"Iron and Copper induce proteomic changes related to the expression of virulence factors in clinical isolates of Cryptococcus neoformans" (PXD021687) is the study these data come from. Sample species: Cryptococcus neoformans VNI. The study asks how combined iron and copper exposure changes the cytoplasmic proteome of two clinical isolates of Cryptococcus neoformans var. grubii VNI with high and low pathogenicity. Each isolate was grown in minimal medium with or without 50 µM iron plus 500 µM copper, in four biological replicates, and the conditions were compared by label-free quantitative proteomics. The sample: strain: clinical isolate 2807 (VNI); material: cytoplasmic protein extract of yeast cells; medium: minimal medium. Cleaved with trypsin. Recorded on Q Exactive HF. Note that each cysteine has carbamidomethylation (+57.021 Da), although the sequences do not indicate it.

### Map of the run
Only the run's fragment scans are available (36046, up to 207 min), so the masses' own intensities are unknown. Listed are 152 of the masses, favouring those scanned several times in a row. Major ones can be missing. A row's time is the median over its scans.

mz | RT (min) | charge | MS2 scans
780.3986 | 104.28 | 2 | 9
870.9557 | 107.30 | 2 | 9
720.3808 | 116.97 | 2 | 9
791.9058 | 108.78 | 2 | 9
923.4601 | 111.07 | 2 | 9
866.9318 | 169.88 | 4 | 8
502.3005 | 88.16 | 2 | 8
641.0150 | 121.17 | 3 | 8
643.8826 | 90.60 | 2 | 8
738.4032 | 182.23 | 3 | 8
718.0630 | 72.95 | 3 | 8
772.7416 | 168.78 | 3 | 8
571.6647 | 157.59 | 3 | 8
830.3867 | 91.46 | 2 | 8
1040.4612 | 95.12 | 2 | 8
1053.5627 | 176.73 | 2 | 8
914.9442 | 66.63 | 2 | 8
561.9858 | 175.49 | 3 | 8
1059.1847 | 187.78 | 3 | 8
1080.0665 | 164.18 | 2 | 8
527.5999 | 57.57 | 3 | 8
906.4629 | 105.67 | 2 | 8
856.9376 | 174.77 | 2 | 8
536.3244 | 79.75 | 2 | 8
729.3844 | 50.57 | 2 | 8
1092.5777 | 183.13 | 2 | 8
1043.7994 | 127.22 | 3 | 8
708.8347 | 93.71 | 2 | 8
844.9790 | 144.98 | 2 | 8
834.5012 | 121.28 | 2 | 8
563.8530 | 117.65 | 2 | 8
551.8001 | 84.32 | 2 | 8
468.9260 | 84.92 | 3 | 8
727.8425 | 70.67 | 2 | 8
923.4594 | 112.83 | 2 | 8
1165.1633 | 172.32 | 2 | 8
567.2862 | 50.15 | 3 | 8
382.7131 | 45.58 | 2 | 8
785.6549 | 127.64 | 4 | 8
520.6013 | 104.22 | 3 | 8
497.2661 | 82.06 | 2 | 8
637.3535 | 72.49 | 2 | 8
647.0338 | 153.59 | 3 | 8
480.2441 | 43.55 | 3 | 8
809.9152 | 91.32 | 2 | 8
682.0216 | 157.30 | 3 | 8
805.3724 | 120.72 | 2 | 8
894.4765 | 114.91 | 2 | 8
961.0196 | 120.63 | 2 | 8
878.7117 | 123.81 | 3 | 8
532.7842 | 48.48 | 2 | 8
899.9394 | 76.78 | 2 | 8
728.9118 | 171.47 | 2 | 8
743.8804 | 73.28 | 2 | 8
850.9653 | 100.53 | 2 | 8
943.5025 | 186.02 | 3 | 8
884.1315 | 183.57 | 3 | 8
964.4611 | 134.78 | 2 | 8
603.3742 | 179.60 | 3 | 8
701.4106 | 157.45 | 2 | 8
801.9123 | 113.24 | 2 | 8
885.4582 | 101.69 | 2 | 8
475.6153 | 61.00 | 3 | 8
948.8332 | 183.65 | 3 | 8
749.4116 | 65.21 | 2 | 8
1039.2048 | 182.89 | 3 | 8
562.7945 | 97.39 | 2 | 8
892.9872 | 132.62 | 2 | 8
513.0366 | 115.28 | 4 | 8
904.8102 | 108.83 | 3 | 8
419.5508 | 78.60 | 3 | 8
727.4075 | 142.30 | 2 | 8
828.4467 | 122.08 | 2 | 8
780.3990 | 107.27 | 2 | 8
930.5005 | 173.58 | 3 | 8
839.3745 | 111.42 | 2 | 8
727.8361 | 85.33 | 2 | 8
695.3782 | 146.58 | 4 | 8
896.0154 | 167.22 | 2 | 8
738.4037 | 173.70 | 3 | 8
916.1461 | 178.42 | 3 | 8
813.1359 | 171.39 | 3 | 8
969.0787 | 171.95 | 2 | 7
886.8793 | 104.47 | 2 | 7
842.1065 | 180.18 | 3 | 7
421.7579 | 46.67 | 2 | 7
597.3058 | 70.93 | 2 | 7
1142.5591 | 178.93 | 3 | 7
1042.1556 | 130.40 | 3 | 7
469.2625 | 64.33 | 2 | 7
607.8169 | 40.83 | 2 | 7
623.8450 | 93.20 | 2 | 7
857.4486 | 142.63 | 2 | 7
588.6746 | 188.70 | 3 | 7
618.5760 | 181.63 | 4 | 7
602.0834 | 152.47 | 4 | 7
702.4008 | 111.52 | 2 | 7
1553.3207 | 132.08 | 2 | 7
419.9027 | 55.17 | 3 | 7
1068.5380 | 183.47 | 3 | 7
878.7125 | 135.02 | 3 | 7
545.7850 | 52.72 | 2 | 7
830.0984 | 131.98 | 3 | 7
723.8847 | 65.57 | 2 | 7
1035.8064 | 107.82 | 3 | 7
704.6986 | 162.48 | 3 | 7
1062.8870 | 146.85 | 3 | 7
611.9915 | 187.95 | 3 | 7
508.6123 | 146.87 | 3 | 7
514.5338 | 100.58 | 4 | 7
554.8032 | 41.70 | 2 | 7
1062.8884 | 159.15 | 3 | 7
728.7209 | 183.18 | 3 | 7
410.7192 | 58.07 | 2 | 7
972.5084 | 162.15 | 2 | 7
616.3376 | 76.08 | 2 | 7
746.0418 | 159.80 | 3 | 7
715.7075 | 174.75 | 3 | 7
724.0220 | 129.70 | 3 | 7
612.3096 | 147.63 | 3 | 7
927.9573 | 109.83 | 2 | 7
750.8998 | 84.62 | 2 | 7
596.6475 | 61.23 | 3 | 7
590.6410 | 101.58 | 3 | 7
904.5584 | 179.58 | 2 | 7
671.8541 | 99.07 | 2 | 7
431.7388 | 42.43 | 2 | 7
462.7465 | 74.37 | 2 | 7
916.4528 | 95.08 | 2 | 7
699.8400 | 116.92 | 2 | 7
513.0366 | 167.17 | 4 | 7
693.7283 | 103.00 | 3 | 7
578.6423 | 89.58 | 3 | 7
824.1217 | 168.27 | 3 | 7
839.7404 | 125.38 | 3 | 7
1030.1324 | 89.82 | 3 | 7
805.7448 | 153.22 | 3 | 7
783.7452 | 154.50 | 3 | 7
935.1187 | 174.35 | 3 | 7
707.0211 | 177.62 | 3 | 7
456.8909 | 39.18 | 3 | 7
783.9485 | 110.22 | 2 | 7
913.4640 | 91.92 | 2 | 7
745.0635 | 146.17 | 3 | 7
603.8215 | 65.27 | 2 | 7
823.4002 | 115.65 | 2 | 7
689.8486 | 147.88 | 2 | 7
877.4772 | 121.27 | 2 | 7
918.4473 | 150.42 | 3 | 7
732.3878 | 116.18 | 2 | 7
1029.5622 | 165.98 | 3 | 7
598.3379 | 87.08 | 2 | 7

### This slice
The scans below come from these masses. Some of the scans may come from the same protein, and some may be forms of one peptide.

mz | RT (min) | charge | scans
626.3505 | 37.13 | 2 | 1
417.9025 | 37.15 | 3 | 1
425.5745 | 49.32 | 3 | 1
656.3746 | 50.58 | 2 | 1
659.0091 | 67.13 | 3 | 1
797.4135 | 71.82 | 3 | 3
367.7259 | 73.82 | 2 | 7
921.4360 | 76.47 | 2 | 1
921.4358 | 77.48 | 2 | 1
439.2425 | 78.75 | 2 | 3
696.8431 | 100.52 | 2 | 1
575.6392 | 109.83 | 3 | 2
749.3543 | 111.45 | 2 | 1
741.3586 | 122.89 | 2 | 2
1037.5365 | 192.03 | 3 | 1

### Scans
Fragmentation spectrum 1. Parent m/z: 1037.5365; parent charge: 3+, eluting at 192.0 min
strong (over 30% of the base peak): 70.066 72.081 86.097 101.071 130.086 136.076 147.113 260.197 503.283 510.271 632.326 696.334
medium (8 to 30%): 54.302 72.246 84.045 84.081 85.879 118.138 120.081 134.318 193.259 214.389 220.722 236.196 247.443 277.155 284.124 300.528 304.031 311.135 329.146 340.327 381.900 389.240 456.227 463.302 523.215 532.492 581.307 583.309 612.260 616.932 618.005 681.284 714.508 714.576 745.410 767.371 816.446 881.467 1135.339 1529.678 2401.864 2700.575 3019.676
Candidates:
#1 EAQPDASVIYVPPPFAADAIIEAIENEIK	0.90
From: Succinate--CoA ligase [ADP-forming] subunit alpha, mitochondrial (CNAG_03375, J9VY09)
Interpreted peaks:
- immonium P, 70.066
- immonium V, 72.081
- immonium E-H2O, 84.045
- immonium K-NH3, 84.081
- immonium L/I, 86.097
- immonium Q, 101.071
- immonium F, 120.081
- y1-NH3, 130.086
- immonium Y, 136.076
- y1, 147.113
- y2, 260.197
- int. IY, 277.155
- int. PDA, 284.124
- b3-H2O, 311.135
- b3, 329.146
- y3, 389.240
- y4, 503.283
- int. PPPFA, 510.271
- b5-H2O, 523.215
- int. PPPFAA, 581.307
- int. PDASVI, 583.309
- b6, 612.260
- y5, 632.326
- b7-H2O, 681.284
- y6, 745.410
- y7, 816.446

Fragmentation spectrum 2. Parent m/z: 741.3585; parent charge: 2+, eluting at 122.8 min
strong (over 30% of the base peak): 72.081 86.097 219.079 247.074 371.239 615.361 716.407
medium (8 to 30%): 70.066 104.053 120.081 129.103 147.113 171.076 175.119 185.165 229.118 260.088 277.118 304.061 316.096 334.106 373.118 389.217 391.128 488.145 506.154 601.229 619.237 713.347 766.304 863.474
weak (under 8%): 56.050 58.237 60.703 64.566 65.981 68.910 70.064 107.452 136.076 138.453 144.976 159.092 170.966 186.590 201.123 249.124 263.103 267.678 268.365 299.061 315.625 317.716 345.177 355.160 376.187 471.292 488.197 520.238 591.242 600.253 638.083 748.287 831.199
Candidates:
#1 DMSGDLFTPFPVR	0.99
From: Alpha-1,3-mannosyltransferase (CNAG_06016, J9VXW1)
Interpreted peaks:
- immonium P, 70.066
- immonium V, 72.081
- immonium L/I, 86.097
- immonium M, 104.053
- immonium F, 120.081
- y1, 175.119
- int. DL-CO, 201.123
- a2, 219.079
- int. DL, 229.118
- b2, 247.074
- int. FT, 249.124
- int. SGD, 260.088
- b3-H2O, 316.096
- b3, 334.106
- y3, 371.239
- b4-H2O, 373.118
- int. DLF, 376.187
- b4, 391.128
- b5-H2O, 488.145
- b5, 506.154
- a6, 591.242
- b6-H2O, 601.229
- y5, 615.361
- b6, 619.237
- y6, 716.407
- b7, 766.304
- y7, 863.474

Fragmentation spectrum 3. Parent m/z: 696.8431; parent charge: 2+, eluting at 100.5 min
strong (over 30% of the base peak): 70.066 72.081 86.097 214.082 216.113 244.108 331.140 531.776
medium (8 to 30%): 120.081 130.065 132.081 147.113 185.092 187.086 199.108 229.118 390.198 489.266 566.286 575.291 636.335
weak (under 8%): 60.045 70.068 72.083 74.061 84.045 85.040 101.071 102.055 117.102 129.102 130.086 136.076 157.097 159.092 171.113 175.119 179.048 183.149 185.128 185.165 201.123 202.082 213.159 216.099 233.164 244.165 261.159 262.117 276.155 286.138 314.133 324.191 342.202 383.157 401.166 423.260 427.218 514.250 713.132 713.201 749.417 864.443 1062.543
Candidates: unknown

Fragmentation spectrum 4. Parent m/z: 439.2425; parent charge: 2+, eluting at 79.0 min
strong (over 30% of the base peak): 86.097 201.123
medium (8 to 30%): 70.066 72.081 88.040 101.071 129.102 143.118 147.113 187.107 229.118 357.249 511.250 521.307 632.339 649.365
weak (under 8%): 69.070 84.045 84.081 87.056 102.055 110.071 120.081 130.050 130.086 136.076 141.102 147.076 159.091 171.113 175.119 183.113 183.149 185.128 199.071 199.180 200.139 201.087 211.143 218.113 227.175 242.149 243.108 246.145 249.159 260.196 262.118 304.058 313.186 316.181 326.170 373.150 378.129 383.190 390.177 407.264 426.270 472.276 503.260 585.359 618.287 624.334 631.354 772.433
Candidates:
#1 EVQAFGVK	0.40
From: Uncharacterized protein (CNAG_05021, J9VRE1), if the peptide is right
Interpreted peaks:
- immonium V, 72.081
- immonium E-H2O, 84.045
- immonium K-NH3, 84.081
- immonium Q, 101.071
- a1, 102.055
- immonium F, 120.081
- y1-H2O, 129.102
- y1-NH3, 130.086
- y1, 147.113
- a2, 201.123
- b2, 229.118
- y5, 521.307
- y6-NH3, 632.339
- y6, 649.365

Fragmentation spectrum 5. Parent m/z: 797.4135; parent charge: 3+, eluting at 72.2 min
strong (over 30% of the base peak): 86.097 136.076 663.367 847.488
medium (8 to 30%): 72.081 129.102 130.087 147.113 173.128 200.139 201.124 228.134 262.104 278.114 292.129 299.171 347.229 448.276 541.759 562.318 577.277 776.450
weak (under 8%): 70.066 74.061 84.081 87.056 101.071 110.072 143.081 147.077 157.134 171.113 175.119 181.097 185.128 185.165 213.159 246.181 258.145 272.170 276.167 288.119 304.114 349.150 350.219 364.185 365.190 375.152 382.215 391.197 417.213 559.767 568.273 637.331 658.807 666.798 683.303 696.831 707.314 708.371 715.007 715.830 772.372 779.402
Candidates:
#1 LVHGETAASTDAYNLAITNTTVK	0.99
From: Inorganic pyrophosphatase (CNAG_02545, J9VM09)
Interpreted peaks:
- immonium V, 72.081
- y1^2, 74.061
- immonium K-NH3, 84.081
- immonium L/I, 86.097
- immonium N, 87.056
- immonium H, 110.072
- y1-H2O, 129.102
- y1-NH3, 130.087
- immonium Y, 136.076
- int. AA, 143.081
- y1, 147.113
- int. LA-CO, 157.134
- int. TV-CO, 173.128
- int. LA, 185.128
- a2, 185.165
- int. NL-CO, 200.139
- int. TV, 201.124
- b2, 213.159
- int. NL, 228.134
- y2, 246.181
- int. YN, 278.114
- int. GET, 288.119
- int. NLA, 299.171
- int. STD, 304.114
- y3, 347.229
- int. AYN, 349.150
- b3, 350.219
- int. ASTD, 375.152
- int. YNL, 391.197
- y4, 448.276
- b11^2, 541.759
- y5, 562.318
- b12-H2O^2, 568.273
- b12^2, 577.277
- b6, 637.331
- b13^2, 658.807
- y6, 663.367
- b14-NH3^2, 707.314
- b7, 708.371
- b14^2, 715.830
- b15^2, 772.372
- y7, 776.450
- b8, 779.402
- y8, 847.488

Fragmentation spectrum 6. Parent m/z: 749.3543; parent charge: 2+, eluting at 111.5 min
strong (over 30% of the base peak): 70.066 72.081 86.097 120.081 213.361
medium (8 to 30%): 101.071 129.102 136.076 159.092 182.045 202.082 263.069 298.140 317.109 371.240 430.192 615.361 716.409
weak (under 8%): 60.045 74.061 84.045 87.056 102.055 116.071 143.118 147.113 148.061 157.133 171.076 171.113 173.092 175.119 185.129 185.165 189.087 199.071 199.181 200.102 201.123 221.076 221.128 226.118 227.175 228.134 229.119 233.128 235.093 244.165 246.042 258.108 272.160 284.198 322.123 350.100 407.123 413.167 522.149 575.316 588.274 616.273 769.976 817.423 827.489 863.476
Relative to scan 2, the neutral mass is about 15.99 Da heavier. Shared peaks include scan 2's y1, y3, y5, y6 and y7. Shifted by that mass: that scan's b2 to 263.069, b3 to 350.100, b4 to 407.123, b5 to 522.149.
Candidates:
#1 DM[+15.9949]SGDLFTPFPVR	0.99
From: Alpha-1,3-mannosyltransferase (CNAG_06016, J9VXW1)
Interpreted peaks:
- immonium S, 60.045
- immonium P, 70.066
- immonium V, 72.081
- immonium T, 74.061
- immonium L/I, 86.097
- immonium F, 120.081
- y1, 175.119
- b2-CH4SO, 199.071
- int. DL-CO, 201.123
- int. DL, 229.119
- b2, 263.069
- b3, 350.100
- y3, 371.240
- b4, 407.123
- b5, 522.149
- y5, 615.361
- y6, 716.409
- y7, 863.476

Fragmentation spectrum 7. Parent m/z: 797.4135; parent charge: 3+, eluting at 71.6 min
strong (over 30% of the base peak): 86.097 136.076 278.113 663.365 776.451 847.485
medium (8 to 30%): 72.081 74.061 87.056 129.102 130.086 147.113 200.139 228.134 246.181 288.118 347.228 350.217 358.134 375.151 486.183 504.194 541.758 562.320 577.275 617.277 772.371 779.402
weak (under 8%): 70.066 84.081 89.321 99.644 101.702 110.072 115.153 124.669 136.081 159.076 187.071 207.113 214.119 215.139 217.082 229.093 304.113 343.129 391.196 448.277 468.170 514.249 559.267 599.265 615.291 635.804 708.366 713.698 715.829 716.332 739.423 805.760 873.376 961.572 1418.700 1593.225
The same precursor as scan 5. The peaks in common include scan 5's y1^2, y2, y3, y4, y5, y6, y7 and y8.
Candidates:
#1 LVHGETAASTDAYNLAITNTTVK	0.99
From: Inorganic pyrophosphatase (CNAG_02545, J9VM09)
Interpreted peaks:
- immonium V, 72.081
- y1^2, 74.061
- immonium K-NH3, 84.081
- immonium L/I, 86.097
- immonium N, 87.056
- immonium H, 110.072
- y1-H2O, 129.102
- y1-NH3, 130.086
- immonium Y, 136.076
- y1, 147.113
- int. AS, 159.076
- int. GE, 187.071
- int. NL-CO, 200.139
- int. IT, 215.139
- int. TD, 217.082
- int. NL, 228.134
- y2, 246.181
- int. YN, 278.113
- int. GET, 288.118
- int. STD, 304.113
- y3, 347.228
- b3, 350.217
- int. ASTD, 375.151
- int. YNL, 391.196
- y4, 448.277
- b11^2, 541.758
- y5, 562.320
- b12^2, 577.275
- y6, 663.365
- b7, 708.366
- b14^2, 715.829
- b14^2 M+1, 716.332
- b15^2, 772.371
- y7, 776.451
- b8, 779.402
- y8, 847.485

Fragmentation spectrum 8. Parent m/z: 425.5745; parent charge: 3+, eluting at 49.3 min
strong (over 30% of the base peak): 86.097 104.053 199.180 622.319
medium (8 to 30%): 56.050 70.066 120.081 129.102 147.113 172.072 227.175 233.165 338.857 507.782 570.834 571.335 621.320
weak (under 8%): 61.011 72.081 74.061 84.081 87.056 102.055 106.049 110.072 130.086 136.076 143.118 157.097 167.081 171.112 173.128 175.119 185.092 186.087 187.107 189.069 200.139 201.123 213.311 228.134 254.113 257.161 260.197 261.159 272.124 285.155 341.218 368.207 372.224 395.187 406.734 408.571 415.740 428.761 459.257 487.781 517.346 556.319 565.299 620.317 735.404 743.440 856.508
Candidates:
#1 LFPSSPETLKR	0.99
From: Alpha-1,3-mannosyltransferase (CNAG_06016, J9VXW1)
Interpreted peaks:
- immonium P, 70.066
- immonium T, 74.061
- immonium K-NH3, 84.081
- immonium L/I, 86.097
- immonium E, 102.055
- immonium F, 120.081
- int. PS-CO, 157.097
- int. PS-H2O, 167.081
- y1, 175.119
- int. PS, 185.092
- y3-NH3^2, 200.139
- a2, 233.165
- int. PSS-H2O, 254.113
- b2, 261.159
- int. PSS, 272.124
- y9^3, 338.857
- y6^2, 372.224
- y7-H2O^2, 406.734
- y7^2, 415.740
- y8^2, 459.257
- y9^2, 507.782
- y4, 517.346
- y6, 743.440

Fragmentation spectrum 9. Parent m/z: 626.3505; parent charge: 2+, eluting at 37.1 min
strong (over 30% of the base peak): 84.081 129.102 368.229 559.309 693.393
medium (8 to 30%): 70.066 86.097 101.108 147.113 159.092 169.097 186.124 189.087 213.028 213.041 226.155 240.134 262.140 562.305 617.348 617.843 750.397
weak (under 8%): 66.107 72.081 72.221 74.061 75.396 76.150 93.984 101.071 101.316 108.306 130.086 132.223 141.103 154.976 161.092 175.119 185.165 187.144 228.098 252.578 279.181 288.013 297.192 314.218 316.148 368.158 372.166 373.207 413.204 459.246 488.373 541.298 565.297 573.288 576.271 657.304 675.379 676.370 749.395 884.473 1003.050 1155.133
Candidates:
#1 KPAAPIDPSIDK	0.99
From: Inorganic pyrophosphatase (CNAG_02545, J9VM09)
Interpreted peaks:
- immonium P, 70.066
- immonium K-NH3, 84.081
- immonium L/I, 86.097
- a1, 101.108
- y1-H2O, 129.102
- y1-NH3, 130.086
- int. PA-CO, 141.103
- y1, 147.113
- int. PA, 169.097
- b2, 226.155
- int. PAA, 240.134
- y2, 262.140
- b3-H2O, 279.181
- b3, 297.192
- int. SID, 316.148
- b4, 368.229
- int. IDPS, 413.204
- y5-H2O, 541.298
- y5, 559.309
- y11^2, 562.305
- int. PAAPID, 565.297
- parent-H2O^2, 617.348
- parent-NH3^2, 617.843
- y6-NH3, 657.304
- b7-H2O, 675.379
- b7-NH3, 676.370
- b7, 693.393
- y8, 884.473

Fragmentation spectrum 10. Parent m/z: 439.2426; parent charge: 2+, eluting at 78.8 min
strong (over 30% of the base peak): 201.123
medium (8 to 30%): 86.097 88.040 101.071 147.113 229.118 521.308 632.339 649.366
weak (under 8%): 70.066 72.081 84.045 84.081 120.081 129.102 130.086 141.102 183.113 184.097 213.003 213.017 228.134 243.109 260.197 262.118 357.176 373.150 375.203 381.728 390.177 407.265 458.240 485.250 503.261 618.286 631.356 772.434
Candidates:
#1 EVQAFGVK	0.35
From: Uncharacterized protein (CNAG_05021, J9VRE1), if the peptide is right
Interpreted peaks:
- immonium V, 72.081
- immonium E-H2O, 84.045
- immonium K-NH3, 84.081
- immonium Q, 101.071
- immonium F, 120.081
- y1-H2O, 129.102
- y1-NH3, 130.086
- y1, 147.113
- a2, 201.123
- int. VQ, 228.134
- b2, 229.118
- b3, 357.176
- int. AFGV, 375.203
- y5, 521.308
- y6-NH3, 632.339
- y6, 649.366

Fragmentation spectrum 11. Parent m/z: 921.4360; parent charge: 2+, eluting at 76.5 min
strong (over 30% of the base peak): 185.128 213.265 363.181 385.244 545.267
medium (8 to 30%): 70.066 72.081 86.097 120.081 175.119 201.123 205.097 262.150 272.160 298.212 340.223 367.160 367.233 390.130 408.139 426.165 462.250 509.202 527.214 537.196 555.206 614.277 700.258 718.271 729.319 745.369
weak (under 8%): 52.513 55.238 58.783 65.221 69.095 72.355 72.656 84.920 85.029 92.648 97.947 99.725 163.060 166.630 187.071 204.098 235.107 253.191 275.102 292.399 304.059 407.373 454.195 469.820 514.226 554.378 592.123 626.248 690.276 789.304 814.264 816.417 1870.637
Candidates:
#1 GFVSTNDAAYASIPADSR	0.90
From: Inorganic pyrophosphatase (CNAG_02545, J9VM09)
Interpreted peaks:
- immonium P, 70.066
- immonium V, 72.081
- immonium L/I, 86.097
- immonium F, 120.081
- y1, 175.119
- b2, 205.097
- y2, 262.150
- int. ASI, 272.160
- y5, 545.267
- y8, 816.417

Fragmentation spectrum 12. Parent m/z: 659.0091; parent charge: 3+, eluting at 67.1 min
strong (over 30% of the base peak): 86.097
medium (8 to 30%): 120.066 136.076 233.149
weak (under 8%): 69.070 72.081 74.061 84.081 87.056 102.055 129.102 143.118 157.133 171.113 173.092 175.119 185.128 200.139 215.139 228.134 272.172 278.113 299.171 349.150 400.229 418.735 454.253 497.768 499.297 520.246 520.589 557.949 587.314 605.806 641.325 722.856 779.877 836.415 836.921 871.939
Candidates:
#1 KLVHGETAASTDAYNLAIT	0.99
From: Inorganic pyrophosphatase (CNAG_02545, J9VM09)
Interpreted peaks:
- immonium V, 72.081
- immonium T, 74.061
- immonium K-NH3, 84.081
- immonium L/I, 86.097
- immonium N, 87.056
- y1-H2O, 102.055
- y1, 120.066
- immonium Y, 136.076
- int. LA-CO, 157.133
- int. TA, 173.092
- int. LA, 185.128
- int. NL-CO, 200.139
- y2-H2O, 215.139
- int. NL, 228.134
- y2, 233.149
- int. YN, 278.113
- int. NLA, 299.171
- int. AYN, 349.150
- b8^2, 418.735
- b9^2, 454.253
- b10^2, 497.768
- b12^2, 605.806
- b13^2, 641.325
- b14^2, 722.856
- b15^2, 779.877
- b16^2, 836.415
- b16^2 M+1, 836.921
- b17^2, 871.939

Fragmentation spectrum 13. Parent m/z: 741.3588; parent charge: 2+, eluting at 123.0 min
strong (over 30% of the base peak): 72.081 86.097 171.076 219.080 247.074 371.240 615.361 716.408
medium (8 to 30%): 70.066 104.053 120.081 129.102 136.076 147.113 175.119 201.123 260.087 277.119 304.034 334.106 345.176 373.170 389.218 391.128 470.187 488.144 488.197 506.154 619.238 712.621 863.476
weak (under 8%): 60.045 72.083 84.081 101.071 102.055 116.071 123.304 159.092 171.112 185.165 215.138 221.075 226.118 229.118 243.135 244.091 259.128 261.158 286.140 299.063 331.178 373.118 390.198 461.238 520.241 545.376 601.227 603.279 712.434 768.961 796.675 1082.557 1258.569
Same precursor as scan 2 and at about the same time. Recurring here: scan 2's b4, b5, b6, y1, y3, y5, y6 and y7.
Candidates:
#1 DMSGDLFTPFPVR	0.99
From: Alpha-1,3-mannosyltransferase (CNAG_06016, J9VXW1)
Interpreted peaks:
- immonium S, 60.045
- immonium P, 70.066
- immonium V, 72.081
- immonium L/I, 86.097
- immonium M, 104.053
- immonium F, 120.081
- y1, 175.119
- int. DL-CO, 201.123
- a2, 219.080
- int. DL, 229.118
- b2, 247.074
- int. SGD, 260.087
- int. LF, 261.158
- int. GDL, 286.140
- b3, 334.106
- y3, 371.240
- b4-H2O, 373.118
- int. SGDL, 373.170
- b4, 391.128
- b5-H2O, 488.144
- b5, 506.154
- b6-H2O, 601.227
- y5, 615.361
- b6, 619.238
- y6, 716.408
- y7, 863.476

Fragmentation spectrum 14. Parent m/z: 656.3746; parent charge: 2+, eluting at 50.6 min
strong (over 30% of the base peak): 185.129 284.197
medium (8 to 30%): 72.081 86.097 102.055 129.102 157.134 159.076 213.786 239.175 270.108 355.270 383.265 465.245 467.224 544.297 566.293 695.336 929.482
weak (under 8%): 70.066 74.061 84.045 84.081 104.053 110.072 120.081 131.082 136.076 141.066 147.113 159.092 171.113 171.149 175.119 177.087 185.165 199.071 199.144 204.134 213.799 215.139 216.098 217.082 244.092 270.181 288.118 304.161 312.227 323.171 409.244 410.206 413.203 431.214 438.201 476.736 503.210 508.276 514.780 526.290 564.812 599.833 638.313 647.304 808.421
Candidates:
#1 IAVVPGVHATYGK	0.99
From: Alpha-1,3-mannosyltransferase (CNAG_06016, J9VXW1)
Interpreted peaks:
- immonium P, 70.066
- immonium V, 72.081
- immonium T, 74.061
- immonium K-NH3, 84.081
- immonium L/I, 86.097
- immonium H, 110.072
- y1-H2O, 129.102
- immonium Y, 136.076
- y1, 147.113
- a2, 157.134
- int. AV, 171.113
- int. VV-CO, 171.149
- b2, 185.129
- int. VV, 199.144
- y2, 204.134
- int. AVV, 270.181
- b3, 284.197
- a4, 355.270
- b4, 383.265
- y9^2, 465.245
- y10^2, 514.780
- y12^2, 599.833
- y9, 929.482

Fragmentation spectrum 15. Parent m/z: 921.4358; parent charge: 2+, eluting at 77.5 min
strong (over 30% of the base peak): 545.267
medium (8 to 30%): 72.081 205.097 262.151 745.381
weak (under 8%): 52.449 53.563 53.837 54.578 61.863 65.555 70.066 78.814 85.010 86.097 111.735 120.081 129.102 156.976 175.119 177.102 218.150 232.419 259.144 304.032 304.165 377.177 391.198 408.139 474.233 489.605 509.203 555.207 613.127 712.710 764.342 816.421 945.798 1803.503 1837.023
Same precursor as scan 11. Recurring here: scan 11's b2, y1, y2, y5 and y8.
Candidates:
#1 GFVSTNDAAYASIPADSR	0.99
From: Inorganic pyrophosphatase (CNAG_02545, J9VM09)
Interpreted peaks:
- immonium P, 70.066
- immonium V, 72.081
- immonium L/I, 86.097
- immonium F, 120.081
- y1, 175.119
- a2, 177.102
- b2, 205.097
- y2, 262.151
- b3, 304.165
- y3, 377.177
- b4, 391.198
- b5-H2O, 474.233
- y5, 545.267
- y7, 745.381
- y8, 816.421

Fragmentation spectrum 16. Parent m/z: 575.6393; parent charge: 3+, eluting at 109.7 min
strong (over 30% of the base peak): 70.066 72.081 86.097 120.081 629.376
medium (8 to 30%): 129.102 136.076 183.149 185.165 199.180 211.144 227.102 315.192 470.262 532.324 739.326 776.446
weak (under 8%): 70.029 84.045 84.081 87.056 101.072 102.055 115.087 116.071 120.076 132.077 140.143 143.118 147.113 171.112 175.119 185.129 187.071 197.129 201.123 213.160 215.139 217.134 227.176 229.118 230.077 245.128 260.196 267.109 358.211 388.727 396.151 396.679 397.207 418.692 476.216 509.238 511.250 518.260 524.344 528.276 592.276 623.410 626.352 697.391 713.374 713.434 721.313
Candidates:
#1 EHELTEPIFPPFLR	0.99
From: Alpha-1,3-mannosyltransferase (CNAG_06016, J9VXW1)
Interpreted peaks:
- immonium P, 70.066
- immonium E-H2O, 84.045
- immonium L/I, 86.097
- a1, 102.055
- immonium F, 120.081
- y1, 175.119
- int. PI-CO, 183.149
- int. LT-H2O, 197.129
- int. PI, 211.144
- int. LT, 215.139
- int. FP-CO, 217.134
- int. EP, 227.102
- int. FP, 245.128
- b2, 267.109
- y5^2, 315.192
- int. PIF, 358.211
- y6^2, 388.727
- b3, 396.151
- b7^2, 418.692
- b4, 509.238
- y4, 532.324
- b5-H2O, 592.276
- y5, 629.376
- b6-H2O, 721.313
- b6, 739.326
- y6, 776.446

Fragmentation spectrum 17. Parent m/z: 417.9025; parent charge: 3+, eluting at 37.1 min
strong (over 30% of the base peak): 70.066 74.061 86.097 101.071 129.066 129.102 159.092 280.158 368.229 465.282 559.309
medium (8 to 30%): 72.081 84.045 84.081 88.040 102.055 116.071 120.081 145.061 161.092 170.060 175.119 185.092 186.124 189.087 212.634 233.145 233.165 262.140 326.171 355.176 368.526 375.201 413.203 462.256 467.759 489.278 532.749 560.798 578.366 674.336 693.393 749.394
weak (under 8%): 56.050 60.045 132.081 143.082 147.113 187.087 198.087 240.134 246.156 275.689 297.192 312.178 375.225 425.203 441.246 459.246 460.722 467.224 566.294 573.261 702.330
The same neutral mass as scan 9, at another charge and at about the same time. Recurring here: scan 9's b3, b4, b7, y1, y2 and y5.
Candidates:
#1 KPAAPIDPSIDK	0.99
From: Inorganic pyrophosphatase (CNAG_02545, J9VM09)
Interpreted peaks:
- immonium S, 60.045
- immonium P, 70.066
- y1^2, 74.061
- immonium K-NH3, 84.081
- immonium L/I, 86.097
- immonium D, 88.040
- y1-H2O, 129.102
- int. AA, 143.082
- y1, 147.113
- int. PS, 185.092
- b5^2, 233.145
- int. PAA, 240.134
- y2, 262.140
- y5^2, 280.158
- b3, 297.192
- int. PID, 326.171
- b4, 368.229
- y3, 375.225
- int. IDPS, 413.203
- y4, 462.256
- b5, 465.282
- y5, 559.309
- b6, 578.366
- y6, 674.336
- b7, 693.393

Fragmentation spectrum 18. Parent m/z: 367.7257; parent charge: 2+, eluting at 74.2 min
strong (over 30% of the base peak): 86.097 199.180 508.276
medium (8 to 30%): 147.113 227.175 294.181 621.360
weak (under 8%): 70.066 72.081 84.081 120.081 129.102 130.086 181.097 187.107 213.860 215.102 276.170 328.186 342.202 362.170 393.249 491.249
Candidates: not identified

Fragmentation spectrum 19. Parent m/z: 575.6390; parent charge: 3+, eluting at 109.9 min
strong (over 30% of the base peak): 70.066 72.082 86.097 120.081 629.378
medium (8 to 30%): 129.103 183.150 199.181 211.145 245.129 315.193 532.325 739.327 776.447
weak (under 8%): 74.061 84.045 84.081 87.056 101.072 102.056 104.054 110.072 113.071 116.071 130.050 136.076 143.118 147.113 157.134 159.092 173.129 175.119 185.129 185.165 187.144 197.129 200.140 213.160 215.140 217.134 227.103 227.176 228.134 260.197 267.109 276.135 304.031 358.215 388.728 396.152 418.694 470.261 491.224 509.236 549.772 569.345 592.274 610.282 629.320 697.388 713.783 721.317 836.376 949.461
The same precursor as scan 16 and at about the same time. Recurring here: scan 16's b6, b7^2, y1, y4, y5, y5^2, y6 and y6^2.
Candidates:
#1 EHELTEPIFPPFLR	0.99
From: Alpha-1,3-mannosyltransferase (CNAG_06016, J9VXW1)
Interpreted peaks:
- immonium P, 70.066
- immonium T, 74.061
- immonium E-H2O, 84.045
- immonium L/I, 86.097
- a1, 102.056
- immonium H, 110.072
- immonium F, 120.081
- y1, 175.119
- int. PI-CO, 183.150
- int. LT-CO, 187.144
- int. LT-H2O, 197.129
- int. PI, 211.145
- int. LT, 215.140
- int. FP-CO, 217.134
- int. EP, 227.103
- int. FP, 245.129
- b2, 267.109
- y5^2, 315.193
- int. PIF, 358.215
- y6^2, 388.728
- b3, 396.152
- b7^2, 418.694
- b4-H2O, 491.224
- b4, 509.236
- y4, 532.325
- b5-H2O, 592.274
- b5, 610.282
- y5, 629.378
- b6-H2O, 721.317
- b6, 739.327
- y6, 776.447
- b7, 836.376
- b8, 949.461

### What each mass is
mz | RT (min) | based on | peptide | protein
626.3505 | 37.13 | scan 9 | KPAAPIDPSIDK | Inorganic pyrophosphatase (J9VM09)
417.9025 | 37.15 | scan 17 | KPAAPIDPSIDK | Inorganic pyrophosphatase (J9VM09)
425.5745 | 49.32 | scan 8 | LFPSSPETLKR | Alpha-1,3-mannosyltransferase (J9VXW1)
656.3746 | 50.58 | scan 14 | IAVVPGVHATYGK | Alpha-1,3-mannosyltransferase (J9VXW1)
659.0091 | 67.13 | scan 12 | KLVHGETAASTDAYNLAIT | Inorganic pyrophosphatase (J9VM09)
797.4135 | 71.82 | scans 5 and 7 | LVHGETAASTDAYNLAITNTTVK | Inorganic pyrophosphatase (J9VM09)
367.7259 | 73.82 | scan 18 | unknown | -
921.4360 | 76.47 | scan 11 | GFVSTNDAAYASIPADSR | Inorganic pyrophosphatase (J9VM09)
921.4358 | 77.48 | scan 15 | GFVSTNDAAYASIPADSR | Inorganic pyrophosphatase (J9VM09)
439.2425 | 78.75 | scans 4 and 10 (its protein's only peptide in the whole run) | EVQAFGVK (only a guess) | Uncharacterized protein (J9VRE1), if the peptide is right (rests on one peptide)
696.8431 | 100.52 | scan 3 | unknown | -
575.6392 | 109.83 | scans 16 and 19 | EHELTEPIFPPFLR | Alpha-1,3-mannosyltransferase (J9VXW1)
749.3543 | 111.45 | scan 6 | DM[+15.9949]SGDLFTPFPVR | Alpha-1,3-mannosyltransferase (J9VXW1)
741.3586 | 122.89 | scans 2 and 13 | DMSGDLFTPFPVR | Alpha-1,3-mannosyltransferase (J9VXW1)
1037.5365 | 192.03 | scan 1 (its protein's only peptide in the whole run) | EAQPDASVIYVPPPFAADAIIEAIENEIK | Succinate--CoA ligase [ADP-forming] subunit alpha, mitochondrial (J9VY09) (rests on one peptide)

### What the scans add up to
- Scans 2, 6, 8, 13, 14, 16 and 19: 4 peptides of Alpha-1,3-mannosyltransferase (CNAG_06016, J9VXW1). These scans cover residues 191-204, 395-407, 417-427 and 492-504 of its 575 residues.
- Scans 5, 7, 9, 11, 12, 15 and 17: 4 peptides of Inorganic pyrophosphatase (CNAG_02545, J9VM09). These scans cover residues 251-274 and 278-307 of its 316 residues.